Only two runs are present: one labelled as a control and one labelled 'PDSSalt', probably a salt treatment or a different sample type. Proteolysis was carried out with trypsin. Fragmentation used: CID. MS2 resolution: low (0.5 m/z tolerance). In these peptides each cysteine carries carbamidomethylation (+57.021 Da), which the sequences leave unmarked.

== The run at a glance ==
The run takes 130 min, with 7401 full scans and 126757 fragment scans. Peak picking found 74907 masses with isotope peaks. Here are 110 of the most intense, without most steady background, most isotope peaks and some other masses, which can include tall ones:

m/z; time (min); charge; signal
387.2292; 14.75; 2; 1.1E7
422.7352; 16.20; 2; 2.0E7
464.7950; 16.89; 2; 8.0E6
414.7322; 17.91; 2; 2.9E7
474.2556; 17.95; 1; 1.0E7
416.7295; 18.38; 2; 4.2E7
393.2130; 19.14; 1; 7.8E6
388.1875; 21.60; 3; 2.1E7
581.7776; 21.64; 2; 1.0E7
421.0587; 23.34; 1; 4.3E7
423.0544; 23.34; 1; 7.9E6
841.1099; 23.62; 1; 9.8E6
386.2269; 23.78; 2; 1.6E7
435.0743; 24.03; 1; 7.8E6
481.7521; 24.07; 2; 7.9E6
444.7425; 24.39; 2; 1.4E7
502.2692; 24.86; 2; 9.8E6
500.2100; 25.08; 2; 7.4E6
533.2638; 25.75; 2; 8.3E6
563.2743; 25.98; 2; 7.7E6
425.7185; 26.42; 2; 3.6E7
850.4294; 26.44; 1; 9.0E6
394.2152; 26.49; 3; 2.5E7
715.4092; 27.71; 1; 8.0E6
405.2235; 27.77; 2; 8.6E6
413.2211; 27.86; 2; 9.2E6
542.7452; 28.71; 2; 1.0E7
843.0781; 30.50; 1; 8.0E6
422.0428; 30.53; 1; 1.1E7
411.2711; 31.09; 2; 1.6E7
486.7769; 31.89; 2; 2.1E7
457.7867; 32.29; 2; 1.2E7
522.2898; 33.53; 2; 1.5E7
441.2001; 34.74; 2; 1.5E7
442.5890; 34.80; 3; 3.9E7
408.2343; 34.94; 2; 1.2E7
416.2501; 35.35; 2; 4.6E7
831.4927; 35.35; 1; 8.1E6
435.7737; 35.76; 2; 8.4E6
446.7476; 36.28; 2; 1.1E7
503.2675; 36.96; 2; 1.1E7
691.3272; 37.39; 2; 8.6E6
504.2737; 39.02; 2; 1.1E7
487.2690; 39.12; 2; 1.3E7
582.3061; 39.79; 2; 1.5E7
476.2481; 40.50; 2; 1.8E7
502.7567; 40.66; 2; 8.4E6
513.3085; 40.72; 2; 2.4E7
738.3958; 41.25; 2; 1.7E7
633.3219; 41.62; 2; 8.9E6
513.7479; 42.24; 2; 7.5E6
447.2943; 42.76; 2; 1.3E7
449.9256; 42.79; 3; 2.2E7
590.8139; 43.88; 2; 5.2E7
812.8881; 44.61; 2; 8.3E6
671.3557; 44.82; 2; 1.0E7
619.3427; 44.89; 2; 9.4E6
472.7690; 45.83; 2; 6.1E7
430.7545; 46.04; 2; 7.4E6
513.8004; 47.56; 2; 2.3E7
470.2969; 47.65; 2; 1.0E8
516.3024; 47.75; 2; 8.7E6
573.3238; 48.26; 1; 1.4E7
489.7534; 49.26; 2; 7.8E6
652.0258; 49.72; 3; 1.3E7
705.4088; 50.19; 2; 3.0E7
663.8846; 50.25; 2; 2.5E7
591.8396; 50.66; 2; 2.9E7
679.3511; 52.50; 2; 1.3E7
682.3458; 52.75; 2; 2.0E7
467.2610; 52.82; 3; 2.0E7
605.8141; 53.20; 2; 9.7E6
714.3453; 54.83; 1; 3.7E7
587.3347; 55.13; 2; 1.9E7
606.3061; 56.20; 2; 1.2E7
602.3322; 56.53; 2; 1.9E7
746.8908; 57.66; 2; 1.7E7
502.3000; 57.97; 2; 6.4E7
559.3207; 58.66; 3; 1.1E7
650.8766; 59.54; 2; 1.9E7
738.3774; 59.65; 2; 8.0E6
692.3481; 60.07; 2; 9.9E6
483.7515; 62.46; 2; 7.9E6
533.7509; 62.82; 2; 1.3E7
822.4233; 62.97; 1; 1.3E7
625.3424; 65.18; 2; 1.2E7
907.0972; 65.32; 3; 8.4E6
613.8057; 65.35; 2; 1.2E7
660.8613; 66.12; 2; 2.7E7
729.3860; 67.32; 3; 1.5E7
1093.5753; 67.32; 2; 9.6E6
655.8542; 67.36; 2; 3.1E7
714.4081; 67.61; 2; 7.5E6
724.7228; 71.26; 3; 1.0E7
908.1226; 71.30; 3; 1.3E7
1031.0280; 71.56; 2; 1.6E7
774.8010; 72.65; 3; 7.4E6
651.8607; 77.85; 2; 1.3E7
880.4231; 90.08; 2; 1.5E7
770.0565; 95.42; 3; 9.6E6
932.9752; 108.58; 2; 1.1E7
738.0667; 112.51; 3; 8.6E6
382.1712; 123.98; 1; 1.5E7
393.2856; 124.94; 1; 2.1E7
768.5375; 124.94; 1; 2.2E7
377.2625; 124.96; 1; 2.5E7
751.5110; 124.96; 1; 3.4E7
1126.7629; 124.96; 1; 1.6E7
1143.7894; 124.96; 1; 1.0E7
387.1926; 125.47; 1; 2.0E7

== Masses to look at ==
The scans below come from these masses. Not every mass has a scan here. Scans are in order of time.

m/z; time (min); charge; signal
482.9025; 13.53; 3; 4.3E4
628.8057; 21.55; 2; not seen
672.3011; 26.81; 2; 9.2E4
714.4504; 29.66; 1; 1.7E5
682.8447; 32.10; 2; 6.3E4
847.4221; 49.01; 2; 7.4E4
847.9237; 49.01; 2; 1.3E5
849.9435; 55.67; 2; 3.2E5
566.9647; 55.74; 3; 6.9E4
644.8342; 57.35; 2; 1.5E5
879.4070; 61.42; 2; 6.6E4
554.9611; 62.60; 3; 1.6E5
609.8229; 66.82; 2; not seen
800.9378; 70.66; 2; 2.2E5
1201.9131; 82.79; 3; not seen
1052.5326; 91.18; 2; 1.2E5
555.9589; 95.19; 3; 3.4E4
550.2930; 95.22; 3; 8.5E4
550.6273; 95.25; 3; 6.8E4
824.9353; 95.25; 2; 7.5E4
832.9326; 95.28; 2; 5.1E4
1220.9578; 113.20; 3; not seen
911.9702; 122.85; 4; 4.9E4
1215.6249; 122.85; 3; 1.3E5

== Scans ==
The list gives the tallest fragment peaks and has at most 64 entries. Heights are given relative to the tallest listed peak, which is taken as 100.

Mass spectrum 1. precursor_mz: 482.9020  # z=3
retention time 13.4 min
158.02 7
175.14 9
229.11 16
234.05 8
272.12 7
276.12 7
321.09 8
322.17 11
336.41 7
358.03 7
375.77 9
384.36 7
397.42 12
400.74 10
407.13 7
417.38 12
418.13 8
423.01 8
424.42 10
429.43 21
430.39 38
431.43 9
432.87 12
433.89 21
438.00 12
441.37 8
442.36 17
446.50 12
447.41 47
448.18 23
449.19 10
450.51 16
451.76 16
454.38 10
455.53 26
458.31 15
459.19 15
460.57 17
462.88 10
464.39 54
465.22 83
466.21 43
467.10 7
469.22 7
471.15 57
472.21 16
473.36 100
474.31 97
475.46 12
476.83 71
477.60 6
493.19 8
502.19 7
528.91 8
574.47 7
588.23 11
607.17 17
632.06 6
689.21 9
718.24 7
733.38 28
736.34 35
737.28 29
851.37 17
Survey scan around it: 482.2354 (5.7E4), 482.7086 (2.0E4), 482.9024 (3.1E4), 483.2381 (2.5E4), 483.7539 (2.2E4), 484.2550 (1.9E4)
Candidate: none found

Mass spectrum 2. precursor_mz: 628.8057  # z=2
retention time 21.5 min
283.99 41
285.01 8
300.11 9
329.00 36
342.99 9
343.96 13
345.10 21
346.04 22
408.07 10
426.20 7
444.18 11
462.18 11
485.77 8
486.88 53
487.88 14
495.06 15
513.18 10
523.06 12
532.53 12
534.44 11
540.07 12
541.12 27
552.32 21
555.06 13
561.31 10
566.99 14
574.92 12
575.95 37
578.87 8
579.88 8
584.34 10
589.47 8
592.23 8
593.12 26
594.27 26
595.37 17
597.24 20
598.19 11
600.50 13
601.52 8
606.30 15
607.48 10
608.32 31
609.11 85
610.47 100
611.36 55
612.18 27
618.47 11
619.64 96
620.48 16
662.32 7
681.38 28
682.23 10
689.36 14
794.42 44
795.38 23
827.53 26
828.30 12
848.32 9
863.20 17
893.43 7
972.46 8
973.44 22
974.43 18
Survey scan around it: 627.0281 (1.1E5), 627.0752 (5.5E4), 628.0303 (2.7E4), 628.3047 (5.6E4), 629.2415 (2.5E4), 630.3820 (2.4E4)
Candidate: SSTSVLSGESSSK selected as M+1
Conf.: 99%
Peak identities:
345.10,b4-H2O
408.07,y4
444.18,b5-H2O
462.18,b5
594.27,y6
619.64,precursor-H2O++
662.32,b7
681.38,y7
682.23,y7 iso1
794.42,y8
795.38,y8 iso1
848.32,b9
893.43,y9

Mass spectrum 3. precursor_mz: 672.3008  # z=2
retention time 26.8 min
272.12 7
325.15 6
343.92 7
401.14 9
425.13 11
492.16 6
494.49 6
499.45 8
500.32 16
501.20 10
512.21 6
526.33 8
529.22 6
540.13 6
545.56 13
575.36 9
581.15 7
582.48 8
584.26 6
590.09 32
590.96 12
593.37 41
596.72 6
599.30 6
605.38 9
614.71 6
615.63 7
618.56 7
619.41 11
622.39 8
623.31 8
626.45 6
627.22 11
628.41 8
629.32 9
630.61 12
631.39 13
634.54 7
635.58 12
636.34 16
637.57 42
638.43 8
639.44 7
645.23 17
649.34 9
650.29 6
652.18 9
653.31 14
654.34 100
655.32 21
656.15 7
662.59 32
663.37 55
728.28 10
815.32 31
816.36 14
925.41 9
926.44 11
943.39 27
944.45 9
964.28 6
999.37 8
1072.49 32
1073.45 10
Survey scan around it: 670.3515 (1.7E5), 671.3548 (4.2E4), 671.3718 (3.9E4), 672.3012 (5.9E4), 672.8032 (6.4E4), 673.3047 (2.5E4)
Candidate: SAIEQSTSDYDK
Conf.: 99%
Peak identities:
272.12,b3
401.14,b4
425.13,y3
512.21,b5-NH3
529.22,b5
540.13,y4
584.26,y10-H2O++
593.37,y10++
599.30,b6-NH3
627.22,y5
663.37,precursor-H2O++
728.28,y6
815.32,y7
816.36,y7 iso1
925.41,y8-H2O
943.39,y8
944.45,y8 iso1
1072.49,y9
1073.45,y9 iso1

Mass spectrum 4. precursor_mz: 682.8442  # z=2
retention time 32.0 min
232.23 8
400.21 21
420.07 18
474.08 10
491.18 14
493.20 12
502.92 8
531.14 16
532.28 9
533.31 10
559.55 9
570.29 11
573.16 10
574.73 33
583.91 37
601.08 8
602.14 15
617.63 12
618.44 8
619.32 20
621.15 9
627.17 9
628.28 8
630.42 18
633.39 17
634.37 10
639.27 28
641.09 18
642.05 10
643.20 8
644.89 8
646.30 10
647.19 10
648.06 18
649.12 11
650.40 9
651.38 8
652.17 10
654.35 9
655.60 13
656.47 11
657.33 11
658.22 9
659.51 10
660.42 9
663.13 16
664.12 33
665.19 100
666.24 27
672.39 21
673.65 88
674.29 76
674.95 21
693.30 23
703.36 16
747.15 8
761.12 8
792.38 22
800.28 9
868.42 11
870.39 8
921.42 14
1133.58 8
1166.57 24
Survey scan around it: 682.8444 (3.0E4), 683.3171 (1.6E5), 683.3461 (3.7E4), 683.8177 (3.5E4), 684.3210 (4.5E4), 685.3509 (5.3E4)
Candidate: VVSGTEVCTTVGR
Conf.: 99%
Peak identities:
232.23,y2
502.92,y9-H2O++
533.31,y5
573.16,b6
574.73,y11-H2O++
583.91,y11++
633.39,y12++
654.35,b7-H2O
672.39,b7
673.65,precursor-H2O++
693.30,y6
792.38,y7
921.42,y8
1133.58,b11
1166.57,y11

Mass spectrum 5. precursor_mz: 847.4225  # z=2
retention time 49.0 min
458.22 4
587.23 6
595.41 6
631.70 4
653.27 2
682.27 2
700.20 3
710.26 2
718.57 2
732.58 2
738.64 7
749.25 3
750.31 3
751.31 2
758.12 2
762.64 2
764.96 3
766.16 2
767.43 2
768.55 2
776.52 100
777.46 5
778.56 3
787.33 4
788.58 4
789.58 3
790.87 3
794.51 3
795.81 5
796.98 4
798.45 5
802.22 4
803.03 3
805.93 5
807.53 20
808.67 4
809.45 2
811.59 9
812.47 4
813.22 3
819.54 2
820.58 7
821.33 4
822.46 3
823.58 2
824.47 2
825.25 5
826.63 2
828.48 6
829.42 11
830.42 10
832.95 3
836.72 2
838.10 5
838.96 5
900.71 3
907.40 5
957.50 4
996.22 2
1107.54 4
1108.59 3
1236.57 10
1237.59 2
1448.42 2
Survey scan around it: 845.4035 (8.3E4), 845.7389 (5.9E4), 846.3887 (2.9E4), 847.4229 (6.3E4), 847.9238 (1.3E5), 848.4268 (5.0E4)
Candidate: AAPPAEAEGLSLEPDAR
Conf.: 99%
Peak identities:
458.22,y4
587.23,y5
682.27,y6-H2O
776.52,y15++
787.33,y7
811.59,y16++
907.40,b10
957.50,y9
1107.54,b12
1108.59,b12 iso1
1236.57,b13
1237.59,b13 iso1

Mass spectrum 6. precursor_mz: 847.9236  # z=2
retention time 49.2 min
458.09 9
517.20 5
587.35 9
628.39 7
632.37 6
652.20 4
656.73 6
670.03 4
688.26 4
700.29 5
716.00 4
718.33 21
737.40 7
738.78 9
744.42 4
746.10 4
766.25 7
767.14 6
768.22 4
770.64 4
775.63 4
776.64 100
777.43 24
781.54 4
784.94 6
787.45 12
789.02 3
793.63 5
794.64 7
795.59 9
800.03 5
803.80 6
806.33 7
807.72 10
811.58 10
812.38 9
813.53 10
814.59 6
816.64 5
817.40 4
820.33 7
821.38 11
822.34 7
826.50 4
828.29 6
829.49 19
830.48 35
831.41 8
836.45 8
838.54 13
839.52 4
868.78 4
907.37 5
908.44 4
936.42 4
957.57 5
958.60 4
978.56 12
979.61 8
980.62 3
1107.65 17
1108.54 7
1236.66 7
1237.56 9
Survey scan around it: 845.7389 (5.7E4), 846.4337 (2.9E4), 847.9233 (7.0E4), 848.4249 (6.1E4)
Candidate: AAPPAEAEGLSLEPDAR selected as M+1
Conf.: 99%
Peak identities:
587.35,y5
737.40,b8
776.64,y15++
787.45,y7
838.54,precursor-H2O++
957.57,y9
958.60,y9 iso1
1107.65,b12
1108.54,b12 iso1
1236.66,b13

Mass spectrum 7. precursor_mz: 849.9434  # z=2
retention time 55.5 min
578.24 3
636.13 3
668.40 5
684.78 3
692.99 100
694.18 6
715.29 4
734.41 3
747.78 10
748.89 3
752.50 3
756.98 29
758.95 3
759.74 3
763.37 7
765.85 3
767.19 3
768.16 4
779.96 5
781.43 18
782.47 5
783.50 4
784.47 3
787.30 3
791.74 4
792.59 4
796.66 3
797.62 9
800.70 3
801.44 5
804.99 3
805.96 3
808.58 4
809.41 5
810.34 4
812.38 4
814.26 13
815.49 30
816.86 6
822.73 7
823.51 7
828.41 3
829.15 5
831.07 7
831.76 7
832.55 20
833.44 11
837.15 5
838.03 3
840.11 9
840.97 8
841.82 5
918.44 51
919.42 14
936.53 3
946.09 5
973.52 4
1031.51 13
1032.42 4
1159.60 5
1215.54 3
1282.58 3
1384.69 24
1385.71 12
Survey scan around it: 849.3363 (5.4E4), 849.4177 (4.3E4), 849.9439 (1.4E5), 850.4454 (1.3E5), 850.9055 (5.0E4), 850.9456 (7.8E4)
Candidate: SVQPQQLPQFEEIR
Conf.: 99%
Peak identities:
668.40,b6
692.99,y11++
747.78,y12-H2O++
756.98,y12++
763.37,b7-H2O
781.43,b7
782.47,b7 iso1
797.62,y13-H2O++
918.44,y7
919.42,y7 iso1
1031.51,y8
1032.42,y8 iso1
1159.60,y9
1282.58,b11
1384.69,y11
1385.71,y11 iso1

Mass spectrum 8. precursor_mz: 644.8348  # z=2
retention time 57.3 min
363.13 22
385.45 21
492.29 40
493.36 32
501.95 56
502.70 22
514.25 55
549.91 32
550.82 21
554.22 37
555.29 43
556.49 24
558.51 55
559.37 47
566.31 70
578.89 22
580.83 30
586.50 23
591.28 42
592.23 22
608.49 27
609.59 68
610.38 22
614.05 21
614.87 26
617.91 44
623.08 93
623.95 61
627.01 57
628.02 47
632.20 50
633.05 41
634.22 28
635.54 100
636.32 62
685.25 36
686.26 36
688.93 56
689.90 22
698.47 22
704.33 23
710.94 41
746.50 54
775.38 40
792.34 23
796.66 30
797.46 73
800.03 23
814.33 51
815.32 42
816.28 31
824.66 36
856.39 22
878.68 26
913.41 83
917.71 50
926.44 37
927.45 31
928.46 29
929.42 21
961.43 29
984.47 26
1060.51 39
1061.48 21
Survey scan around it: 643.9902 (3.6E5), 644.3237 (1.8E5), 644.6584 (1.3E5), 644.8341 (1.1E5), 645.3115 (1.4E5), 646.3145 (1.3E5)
Candidate: DIVDAALVESEK
Conf.: 99%
Peak identities:
363.13,y3
492.29,y4
514.25,b5
591.28,y5
635.54,precursor-H2O++
698.47,b7
704.33,y6
775.38,y7
797.46,b8
926.44,b9
961.43,y9
1060.51,y10
1061.48,y10 iso1

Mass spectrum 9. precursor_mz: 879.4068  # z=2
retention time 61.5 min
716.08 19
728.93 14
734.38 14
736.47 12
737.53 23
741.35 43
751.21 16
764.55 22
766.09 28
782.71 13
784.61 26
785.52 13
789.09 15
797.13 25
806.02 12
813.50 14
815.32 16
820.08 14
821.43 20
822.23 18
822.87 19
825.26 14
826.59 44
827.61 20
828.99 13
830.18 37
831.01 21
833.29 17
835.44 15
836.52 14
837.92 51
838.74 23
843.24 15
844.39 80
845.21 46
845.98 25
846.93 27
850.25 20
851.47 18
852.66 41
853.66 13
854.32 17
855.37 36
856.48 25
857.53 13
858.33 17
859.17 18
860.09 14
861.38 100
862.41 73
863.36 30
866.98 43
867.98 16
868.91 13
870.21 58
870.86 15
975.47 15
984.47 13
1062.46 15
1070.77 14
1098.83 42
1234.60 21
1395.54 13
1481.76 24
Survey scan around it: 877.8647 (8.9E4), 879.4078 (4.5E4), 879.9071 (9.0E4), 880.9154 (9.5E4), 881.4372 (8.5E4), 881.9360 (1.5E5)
Candidate: IYSCGDSIQDMLVEK
Conf.: 99%
Peak identities:
734.38,y6
741.35,y13++
822.87,y14++
862.41,y7
863.36,y7 iso1
870.21,precursor-H2O++
975.47,y8
1062.46,y9
1234.60,y11
1481.76,y13

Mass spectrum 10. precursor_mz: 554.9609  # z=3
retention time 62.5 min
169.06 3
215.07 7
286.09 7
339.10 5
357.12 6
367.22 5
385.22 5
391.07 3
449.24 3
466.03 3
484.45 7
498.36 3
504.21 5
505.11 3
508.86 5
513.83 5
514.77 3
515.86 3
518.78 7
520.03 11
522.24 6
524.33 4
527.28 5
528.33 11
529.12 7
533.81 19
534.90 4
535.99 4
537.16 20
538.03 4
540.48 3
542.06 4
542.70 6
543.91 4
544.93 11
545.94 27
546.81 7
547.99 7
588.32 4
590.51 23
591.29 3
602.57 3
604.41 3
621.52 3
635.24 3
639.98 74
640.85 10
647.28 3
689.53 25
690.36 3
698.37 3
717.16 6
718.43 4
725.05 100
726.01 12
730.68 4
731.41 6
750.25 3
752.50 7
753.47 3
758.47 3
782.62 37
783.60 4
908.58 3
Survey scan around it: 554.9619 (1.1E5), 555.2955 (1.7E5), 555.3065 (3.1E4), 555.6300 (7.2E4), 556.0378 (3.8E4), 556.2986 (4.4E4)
Candidate: VDAVVYLVDAADKER
Conf.: 99%
Peak identities:
215.07,b2
385.22,b4
508.86,y9++
590.51,y10++
639.98,y11++
647.28,b6
689.53,y12++ or y6
725.05,y13++
782.62,y14++

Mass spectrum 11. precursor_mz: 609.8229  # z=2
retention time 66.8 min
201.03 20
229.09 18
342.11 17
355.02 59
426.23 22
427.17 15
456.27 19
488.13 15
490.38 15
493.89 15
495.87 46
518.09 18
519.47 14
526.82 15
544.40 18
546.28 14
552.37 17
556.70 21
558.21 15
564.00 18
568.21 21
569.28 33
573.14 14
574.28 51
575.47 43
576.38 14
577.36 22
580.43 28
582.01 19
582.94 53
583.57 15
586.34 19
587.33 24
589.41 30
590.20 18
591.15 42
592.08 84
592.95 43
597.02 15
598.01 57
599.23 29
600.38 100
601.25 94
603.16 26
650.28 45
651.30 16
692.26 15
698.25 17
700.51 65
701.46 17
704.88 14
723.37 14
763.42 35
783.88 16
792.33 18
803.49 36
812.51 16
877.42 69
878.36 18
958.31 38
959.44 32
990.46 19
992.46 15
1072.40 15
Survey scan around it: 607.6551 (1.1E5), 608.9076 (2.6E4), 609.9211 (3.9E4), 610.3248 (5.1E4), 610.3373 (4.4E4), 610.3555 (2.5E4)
Candidate: DLLNLCEITK
Conf.: 95%
Peak identities:
201.03,a2
229.09,b2
342.11,b3
456.27,b4
490.38,y4
495.87,y8++
552.37,b5-NH3 or y9++
569.28,b5
650.28,y5
651.30,y5 iso1
763.42,y6
877.42,y7
878.36,y7 iso1
990.46,y8
1072.40,b9

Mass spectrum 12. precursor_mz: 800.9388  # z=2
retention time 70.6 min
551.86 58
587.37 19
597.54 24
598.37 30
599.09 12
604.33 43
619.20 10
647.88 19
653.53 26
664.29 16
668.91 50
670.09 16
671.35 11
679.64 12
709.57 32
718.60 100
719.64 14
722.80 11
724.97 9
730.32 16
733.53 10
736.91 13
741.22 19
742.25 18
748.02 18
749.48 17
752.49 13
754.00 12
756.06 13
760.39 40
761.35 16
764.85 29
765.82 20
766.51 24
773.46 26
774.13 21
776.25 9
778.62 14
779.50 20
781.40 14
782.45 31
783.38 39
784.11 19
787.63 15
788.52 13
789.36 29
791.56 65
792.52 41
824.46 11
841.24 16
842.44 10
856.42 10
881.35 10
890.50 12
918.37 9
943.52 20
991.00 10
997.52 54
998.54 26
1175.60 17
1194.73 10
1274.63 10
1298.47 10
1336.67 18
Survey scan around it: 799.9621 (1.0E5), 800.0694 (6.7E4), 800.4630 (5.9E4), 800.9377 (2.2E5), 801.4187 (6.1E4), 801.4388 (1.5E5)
Candidate: VNLVDSNVRPLEVF
Conf.: 99%
Peak identities:
604.33,y5
668.91,b12++
718.60,b13++
760.39,y6
761.35,y6 iso1
791.56,precursor-H2O++
824.46,b8-NH3
997.52,b9
998.54,b9 iso1
1175.60,y10
1274.63,y11
1336.67,b12

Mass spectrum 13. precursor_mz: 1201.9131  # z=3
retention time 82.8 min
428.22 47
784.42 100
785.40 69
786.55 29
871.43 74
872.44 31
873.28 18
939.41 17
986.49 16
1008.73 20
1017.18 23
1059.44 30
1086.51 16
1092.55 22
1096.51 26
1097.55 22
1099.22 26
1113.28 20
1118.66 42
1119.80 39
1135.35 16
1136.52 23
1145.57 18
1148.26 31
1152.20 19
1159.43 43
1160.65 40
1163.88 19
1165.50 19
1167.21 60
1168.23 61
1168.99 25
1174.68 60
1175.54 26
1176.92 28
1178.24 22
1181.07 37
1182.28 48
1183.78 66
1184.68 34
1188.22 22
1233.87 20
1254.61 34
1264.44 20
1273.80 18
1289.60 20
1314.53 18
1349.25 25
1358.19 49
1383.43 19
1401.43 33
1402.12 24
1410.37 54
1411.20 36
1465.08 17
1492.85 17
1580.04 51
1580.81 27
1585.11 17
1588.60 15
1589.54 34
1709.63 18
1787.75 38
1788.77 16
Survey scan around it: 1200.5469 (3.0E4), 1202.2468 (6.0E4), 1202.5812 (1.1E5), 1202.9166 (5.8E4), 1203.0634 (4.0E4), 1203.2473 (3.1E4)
Candidate: GPASSSNALPDVAFGDTTVIDDALTETSSPTSAPVGR
Conf.: 90%
Peak identities:
428.22,y4
784.42,y8
871.43,y9
872.44,y9 iso1
1008.73,b21++
1059.44,y11 or y21++
1092.55,b23-H2O++
1096.51,b12
1097.55,b12 iso1
1136.52,y23-H2O++
1145.57,y23++
1254.61,y25++
1289.60,y13
1314.53,b14
1358.19,b28-H2O++
1410.37,y28++
1588.60,y16 or b33++
1787.75,b19
1788.77,b19 iso1

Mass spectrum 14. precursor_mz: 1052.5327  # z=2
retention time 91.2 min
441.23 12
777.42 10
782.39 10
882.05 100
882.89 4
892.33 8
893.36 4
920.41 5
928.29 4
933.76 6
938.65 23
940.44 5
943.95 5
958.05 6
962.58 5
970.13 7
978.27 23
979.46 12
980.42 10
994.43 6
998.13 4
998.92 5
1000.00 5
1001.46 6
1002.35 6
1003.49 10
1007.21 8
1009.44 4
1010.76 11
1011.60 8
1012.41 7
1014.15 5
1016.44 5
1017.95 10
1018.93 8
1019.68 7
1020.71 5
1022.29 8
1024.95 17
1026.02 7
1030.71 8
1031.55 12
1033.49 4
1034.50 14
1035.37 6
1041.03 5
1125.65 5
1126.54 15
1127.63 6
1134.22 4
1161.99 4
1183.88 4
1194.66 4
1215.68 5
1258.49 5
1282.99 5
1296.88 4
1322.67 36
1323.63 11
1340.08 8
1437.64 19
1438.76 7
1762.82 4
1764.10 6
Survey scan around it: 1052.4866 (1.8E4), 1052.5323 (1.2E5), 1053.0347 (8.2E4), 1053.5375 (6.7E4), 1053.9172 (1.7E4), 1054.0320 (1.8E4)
Candidate: DILPDLDPVFSDPYSAALR
Conf.: 90%
Peak identities:
777.42,y7
782.39,b7
882.05,y16++
892.33,y8
893.36,y8 iso1
938.65,y17++
979.46,y9
1125.65,b10
1126.54,y10
1127.63,y10 iso1
1194.66,b11-H2O
1322.67,y12
1323.63,y12 iso1
1437.64,y13
1438.76,y13 iso1
1762.82,y16

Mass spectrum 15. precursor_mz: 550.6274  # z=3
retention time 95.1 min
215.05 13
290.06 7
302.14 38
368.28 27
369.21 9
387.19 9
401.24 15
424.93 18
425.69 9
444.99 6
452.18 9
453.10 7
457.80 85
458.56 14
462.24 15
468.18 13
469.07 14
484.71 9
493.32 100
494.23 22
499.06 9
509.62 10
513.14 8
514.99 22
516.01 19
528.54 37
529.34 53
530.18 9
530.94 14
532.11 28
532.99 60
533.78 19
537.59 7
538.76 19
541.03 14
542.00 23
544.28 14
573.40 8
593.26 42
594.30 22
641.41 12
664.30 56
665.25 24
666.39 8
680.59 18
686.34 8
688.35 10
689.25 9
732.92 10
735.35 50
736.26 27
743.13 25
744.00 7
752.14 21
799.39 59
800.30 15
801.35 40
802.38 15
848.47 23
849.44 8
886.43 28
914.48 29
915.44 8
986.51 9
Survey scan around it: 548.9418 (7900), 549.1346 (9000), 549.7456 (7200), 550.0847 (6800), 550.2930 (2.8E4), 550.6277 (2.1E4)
Candidate: ISLMNEILAAMDTVK selected as M+1
Conf.: 99%
Peak identities:
368.28,y7++
401.24,b7++
424.93,y8++
457.80,b8++
462.24,y4
493.32,b9++
528.54,b10++
544.28,precursor-H2O+++
593.26,y5
664.30,y6
665.25,y6 iso1
688.35,b6
735.35,y7
736.26,y7 iso1
752.14,b14++
801.35,b7
802.38,b7 iso1
848.47,y8
849.44,y8 iso1
914.48,b8
915.44,b8 iso1

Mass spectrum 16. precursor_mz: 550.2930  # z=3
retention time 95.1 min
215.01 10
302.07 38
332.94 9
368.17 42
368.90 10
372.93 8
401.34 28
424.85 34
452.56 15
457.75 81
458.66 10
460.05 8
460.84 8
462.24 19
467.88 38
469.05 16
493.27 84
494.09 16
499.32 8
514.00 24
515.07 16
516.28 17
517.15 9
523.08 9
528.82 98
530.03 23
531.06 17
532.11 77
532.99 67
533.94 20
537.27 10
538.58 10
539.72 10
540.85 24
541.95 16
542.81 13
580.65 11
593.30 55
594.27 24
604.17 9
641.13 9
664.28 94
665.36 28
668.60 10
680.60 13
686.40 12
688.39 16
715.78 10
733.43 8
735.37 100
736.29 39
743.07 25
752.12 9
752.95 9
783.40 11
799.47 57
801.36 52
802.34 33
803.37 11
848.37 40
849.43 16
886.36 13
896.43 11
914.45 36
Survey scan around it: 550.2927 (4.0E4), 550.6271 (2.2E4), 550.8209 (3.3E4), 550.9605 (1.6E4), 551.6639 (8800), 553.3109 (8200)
Candidate: ISLMNEILAAMDTVK
Conf.: 99%
Peak identities:
368.17,y7++
401.34,b7++
424.85,y8++
457.75,b8++
462.24,y4
493.27,b9++
528.82,b10++
593.30,y5
664.28,y6
665.36,y6 iso1
668.60,y12++
735.37,y7
736.29,y7 iso1
752.12,b14++
783.40,b7-H2O
801.36,b7
802.34,b7 iso1
848.37,y8
849.43,y8 iso1
896.43,b8-H2O
914.45,b8

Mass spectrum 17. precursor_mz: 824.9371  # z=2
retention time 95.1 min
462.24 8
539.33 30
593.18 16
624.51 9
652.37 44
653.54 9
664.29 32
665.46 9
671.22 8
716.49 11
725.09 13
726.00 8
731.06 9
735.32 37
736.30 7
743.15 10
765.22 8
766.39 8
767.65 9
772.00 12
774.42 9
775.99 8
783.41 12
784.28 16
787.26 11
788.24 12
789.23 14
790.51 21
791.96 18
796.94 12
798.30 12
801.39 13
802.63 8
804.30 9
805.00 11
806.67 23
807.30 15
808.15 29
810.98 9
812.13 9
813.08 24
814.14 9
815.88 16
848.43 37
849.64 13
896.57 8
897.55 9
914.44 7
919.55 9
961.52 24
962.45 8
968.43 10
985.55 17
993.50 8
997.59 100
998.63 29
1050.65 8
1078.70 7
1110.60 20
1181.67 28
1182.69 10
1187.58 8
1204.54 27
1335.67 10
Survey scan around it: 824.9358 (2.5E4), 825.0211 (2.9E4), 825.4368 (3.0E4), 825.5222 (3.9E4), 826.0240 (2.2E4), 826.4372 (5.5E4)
Same neutral mass as scan 16, at another charge and at about the same time. Shared peaks include scan 16's b7, b8, y4, y5, y6, y7 and y8.
Candidate: ISLMNEILAAMDTVK
Conf.: 99%
Peak identities:
462.24,y4
593.18,y5
664.29,y6
665.46,y6 iso1
671.22,b6-NH3
725.09,y13++
735.32,y7
736.30,y7 iso1
783.41,b7-H2O
784.28,b7-NH3
801.39,b7
815.88,precursor-H2O++
848.43,y8
896.57,b8-H2O
914.44,b8
961.52,y9
962.45,y9 iso1
968.43,b9-NH3
985.55,b9
1187.58,b11
1204.54,y11
1335.67,y12

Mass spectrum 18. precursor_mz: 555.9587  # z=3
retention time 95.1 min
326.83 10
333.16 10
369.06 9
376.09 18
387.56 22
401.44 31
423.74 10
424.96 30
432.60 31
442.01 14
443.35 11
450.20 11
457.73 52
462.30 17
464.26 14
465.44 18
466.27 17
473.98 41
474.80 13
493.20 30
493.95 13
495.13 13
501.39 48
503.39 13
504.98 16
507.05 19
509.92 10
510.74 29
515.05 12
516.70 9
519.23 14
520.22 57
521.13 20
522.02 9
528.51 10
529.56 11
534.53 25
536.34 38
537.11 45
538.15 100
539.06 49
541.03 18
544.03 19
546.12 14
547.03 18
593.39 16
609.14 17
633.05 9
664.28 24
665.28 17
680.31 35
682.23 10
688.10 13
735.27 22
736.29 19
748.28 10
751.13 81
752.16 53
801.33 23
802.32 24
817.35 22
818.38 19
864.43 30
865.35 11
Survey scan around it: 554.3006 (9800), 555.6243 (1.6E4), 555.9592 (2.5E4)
Candidate: ISLMNEILAAM(+15.99)DTVK selected as M+1
Conf.: 60%
Could also be: none of these (40%)
Peak identities:
376.09,y7++
401.44,b7++
432.60,y8++
457.73,b8++
462.30,y4
493.20,b9++
609.14,y5
680.31,y6
751.13,y7 or b14-H2O++
801.33,b7
864.43,y8
865.35,y8 iso1

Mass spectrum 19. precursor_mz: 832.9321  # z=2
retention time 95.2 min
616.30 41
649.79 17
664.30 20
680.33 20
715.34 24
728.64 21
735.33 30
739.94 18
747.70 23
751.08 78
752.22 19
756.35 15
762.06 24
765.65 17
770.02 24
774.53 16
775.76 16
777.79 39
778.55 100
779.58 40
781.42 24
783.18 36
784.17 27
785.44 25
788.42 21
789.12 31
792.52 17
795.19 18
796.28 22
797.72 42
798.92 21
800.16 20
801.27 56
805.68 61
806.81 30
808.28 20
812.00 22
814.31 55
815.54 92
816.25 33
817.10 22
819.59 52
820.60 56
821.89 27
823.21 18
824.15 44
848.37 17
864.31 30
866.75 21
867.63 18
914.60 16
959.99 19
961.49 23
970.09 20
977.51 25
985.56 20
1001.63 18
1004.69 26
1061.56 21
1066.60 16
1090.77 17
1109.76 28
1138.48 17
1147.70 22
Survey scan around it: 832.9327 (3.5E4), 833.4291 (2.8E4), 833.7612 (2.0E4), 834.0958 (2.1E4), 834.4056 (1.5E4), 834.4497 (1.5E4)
Compared with scan 17, this peptide measures about 15.99 Da heavier. Recurring here: scan 17's b7 and b9. Moved by the same mass: that scan's y6 to 680.33, y7 to 751.08, y8 to 864.31, y9 to 977.51.
Candidate: ISLMNEILAAM(+15.99)DTVK
Conf.: 85%
Could also be: none of these (15%)
Peak identities:
680.33,y6
751.08,y7
752.22,y7 iso1
801.27,b7
824.15,precursor-H2O++
864.31,y8
977.51,y9
985.56,b9

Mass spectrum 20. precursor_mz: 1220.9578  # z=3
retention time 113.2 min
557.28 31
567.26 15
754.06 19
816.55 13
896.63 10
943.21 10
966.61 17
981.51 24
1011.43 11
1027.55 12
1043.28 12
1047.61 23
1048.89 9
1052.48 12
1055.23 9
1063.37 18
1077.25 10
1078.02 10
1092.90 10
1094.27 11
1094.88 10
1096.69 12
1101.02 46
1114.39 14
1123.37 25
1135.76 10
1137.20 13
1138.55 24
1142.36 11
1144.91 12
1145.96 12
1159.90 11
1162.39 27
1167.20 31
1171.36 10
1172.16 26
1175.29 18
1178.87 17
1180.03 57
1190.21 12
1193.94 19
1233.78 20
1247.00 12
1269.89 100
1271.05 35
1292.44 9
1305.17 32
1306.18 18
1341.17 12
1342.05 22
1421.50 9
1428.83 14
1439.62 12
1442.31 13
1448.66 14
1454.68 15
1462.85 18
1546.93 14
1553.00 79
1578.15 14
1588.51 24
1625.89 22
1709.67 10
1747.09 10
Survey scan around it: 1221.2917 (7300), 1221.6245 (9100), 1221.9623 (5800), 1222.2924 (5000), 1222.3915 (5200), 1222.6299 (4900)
Candidate: (+42.01)-AEENAPVEVAAPVAAPTPVLGEPMDLMTALQLVM(+15.99)K
Conf.: 50%
Could also be: (+42.01)-AEENAPVEVAAPVAAPTPVLGEPMDLM(+15.99)TALQLVMK (30%); (+42.01)-AEENAPVEVAAPVAAPTPVLGEPM(+15.99)DLMTALQLVMK (10%)
Same sequence; the site is what is uncertain.
Peak identities, taking the likeliest candidate:
557.28,b5
754.06,y13++
981.51,b9
1052.48,b10 or y19++
1101.02,y20++
1269.89,y24++
1305.17,y25++
1341.17,y26++
1454.68,y28++
1553.00,y30++
1588.51,y31++
1625.89,b32-H2O++

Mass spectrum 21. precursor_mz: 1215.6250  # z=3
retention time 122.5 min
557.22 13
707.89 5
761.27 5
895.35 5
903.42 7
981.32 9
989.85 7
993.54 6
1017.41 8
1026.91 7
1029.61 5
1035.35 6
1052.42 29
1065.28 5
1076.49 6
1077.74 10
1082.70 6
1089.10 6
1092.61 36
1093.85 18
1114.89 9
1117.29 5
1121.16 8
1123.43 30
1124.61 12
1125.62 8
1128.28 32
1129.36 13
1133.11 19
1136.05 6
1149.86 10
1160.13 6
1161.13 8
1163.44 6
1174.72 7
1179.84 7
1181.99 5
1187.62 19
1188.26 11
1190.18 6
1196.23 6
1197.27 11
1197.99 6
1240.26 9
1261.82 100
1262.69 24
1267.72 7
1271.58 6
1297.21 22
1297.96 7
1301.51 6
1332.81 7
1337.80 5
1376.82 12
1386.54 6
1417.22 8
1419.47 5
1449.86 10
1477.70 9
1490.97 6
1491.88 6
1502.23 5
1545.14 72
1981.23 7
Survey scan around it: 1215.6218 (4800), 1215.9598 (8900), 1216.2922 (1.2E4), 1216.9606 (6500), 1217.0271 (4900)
Candidate: (+42.01)-AEENAPVEVAAPVAAPTPVLGEPMDLMTALQLVMK
Conf.: 90%
Peak identities:
557.22,b5
895.35,y16++
903.42,y8
981.32,b9
993.54,y18++
1017.41,y9-NH3
1052.42,b10
1077.74,b22++
1092.61,y20++
1123.43,b11
1124.61,b11 iso1
1128.28,y21++
1163.44,y22++
1261.82,y24++
1297.21,y25++ or b26-H2O++
1301.51,b13-H2O
1332.81,y26++
1545.14,y30++

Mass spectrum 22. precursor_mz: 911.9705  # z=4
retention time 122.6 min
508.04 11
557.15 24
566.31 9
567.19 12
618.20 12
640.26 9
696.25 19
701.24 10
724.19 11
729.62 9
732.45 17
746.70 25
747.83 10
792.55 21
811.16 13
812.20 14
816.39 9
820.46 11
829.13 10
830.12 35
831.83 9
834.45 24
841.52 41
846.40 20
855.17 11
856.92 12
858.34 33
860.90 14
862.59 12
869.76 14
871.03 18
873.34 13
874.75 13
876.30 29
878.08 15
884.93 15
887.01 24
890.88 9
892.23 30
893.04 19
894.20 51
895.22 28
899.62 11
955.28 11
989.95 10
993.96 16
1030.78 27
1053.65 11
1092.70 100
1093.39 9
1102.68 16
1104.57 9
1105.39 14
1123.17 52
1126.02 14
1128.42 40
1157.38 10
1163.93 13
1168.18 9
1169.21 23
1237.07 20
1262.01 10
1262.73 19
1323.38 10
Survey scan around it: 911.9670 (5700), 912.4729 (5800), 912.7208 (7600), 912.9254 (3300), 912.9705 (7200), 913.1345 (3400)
Same neutral mass as scan 21, at another charge and at about the same time. Recurring here: that scan's b5, y20++, y21++, y22++ and y24++.
Candidate: (+42.01)-AEENAPVEVAAPVAAPTPVLGEPMDLMTALQLVMK
Conf.: 90%
Peak identities:
557.15,b5
618.20,y5
830.12,b17++
1092.70,y20++
1105.39,b11-H2O
1128.42,y21++
1163.93,y22++
1262.01,y24++
1262.73,y11

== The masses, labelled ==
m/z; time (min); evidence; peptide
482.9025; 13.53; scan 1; not assigned
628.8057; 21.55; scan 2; SSTSVLSGESSSK selected as M+1
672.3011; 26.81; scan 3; SAIEQSTSDYDK
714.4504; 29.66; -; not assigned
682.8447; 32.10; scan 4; VVSGTEVCTTVGR
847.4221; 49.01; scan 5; AAPPAEAEGLSLEPDAR
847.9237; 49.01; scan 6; AAPPAEAEGLSLEPDAR selected as M+1
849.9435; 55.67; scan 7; SVQPQQLPQFEEIR
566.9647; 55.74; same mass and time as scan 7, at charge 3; SVQPQQLPQFEEIR
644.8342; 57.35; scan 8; DIVDAALVESEK
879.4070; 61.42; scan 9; IYSCGDSIQDMLVEK
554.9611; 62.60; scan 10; VDAVVYLVDAADKER
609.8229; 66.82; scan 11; DLLNLCEITK
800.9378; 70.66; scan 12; VNLVDSNVRPLEVF
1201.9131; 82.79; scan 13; GPASSSNALPDVAFGDTTVIDDALTETSSPTSAPVGR
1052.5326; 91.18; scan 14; DILPDLDPVFSDPYSAALR
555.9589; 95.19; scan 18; ISLMNEILAAM(+15.99)DTVK selected as M+1 (uncertain)
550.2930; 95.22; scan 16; ISLMNEILAAMDTVK
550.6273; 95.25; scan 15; ISLMNEILAAMDTVK selected as M+1
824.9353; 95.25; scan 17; ISLMNEILAAMDTVK
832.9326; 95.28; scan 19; ISLMNEILAAM(+15.99)DTVK
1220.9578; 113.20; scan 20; (+42.01)-AEENAPVEVAAPVAAPTPVLGEPMDLMTALQLVM(+15.99)K (site uncertain)
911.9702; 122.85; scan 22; (+42.01)-AEENAPVEVAAPVAAPTPVLGEPMDLMTALQLVMK
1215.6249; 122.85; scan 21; (+42.01)-AEENAPVEVAAPVAAPTPVLGEPMDLMTALQLVMK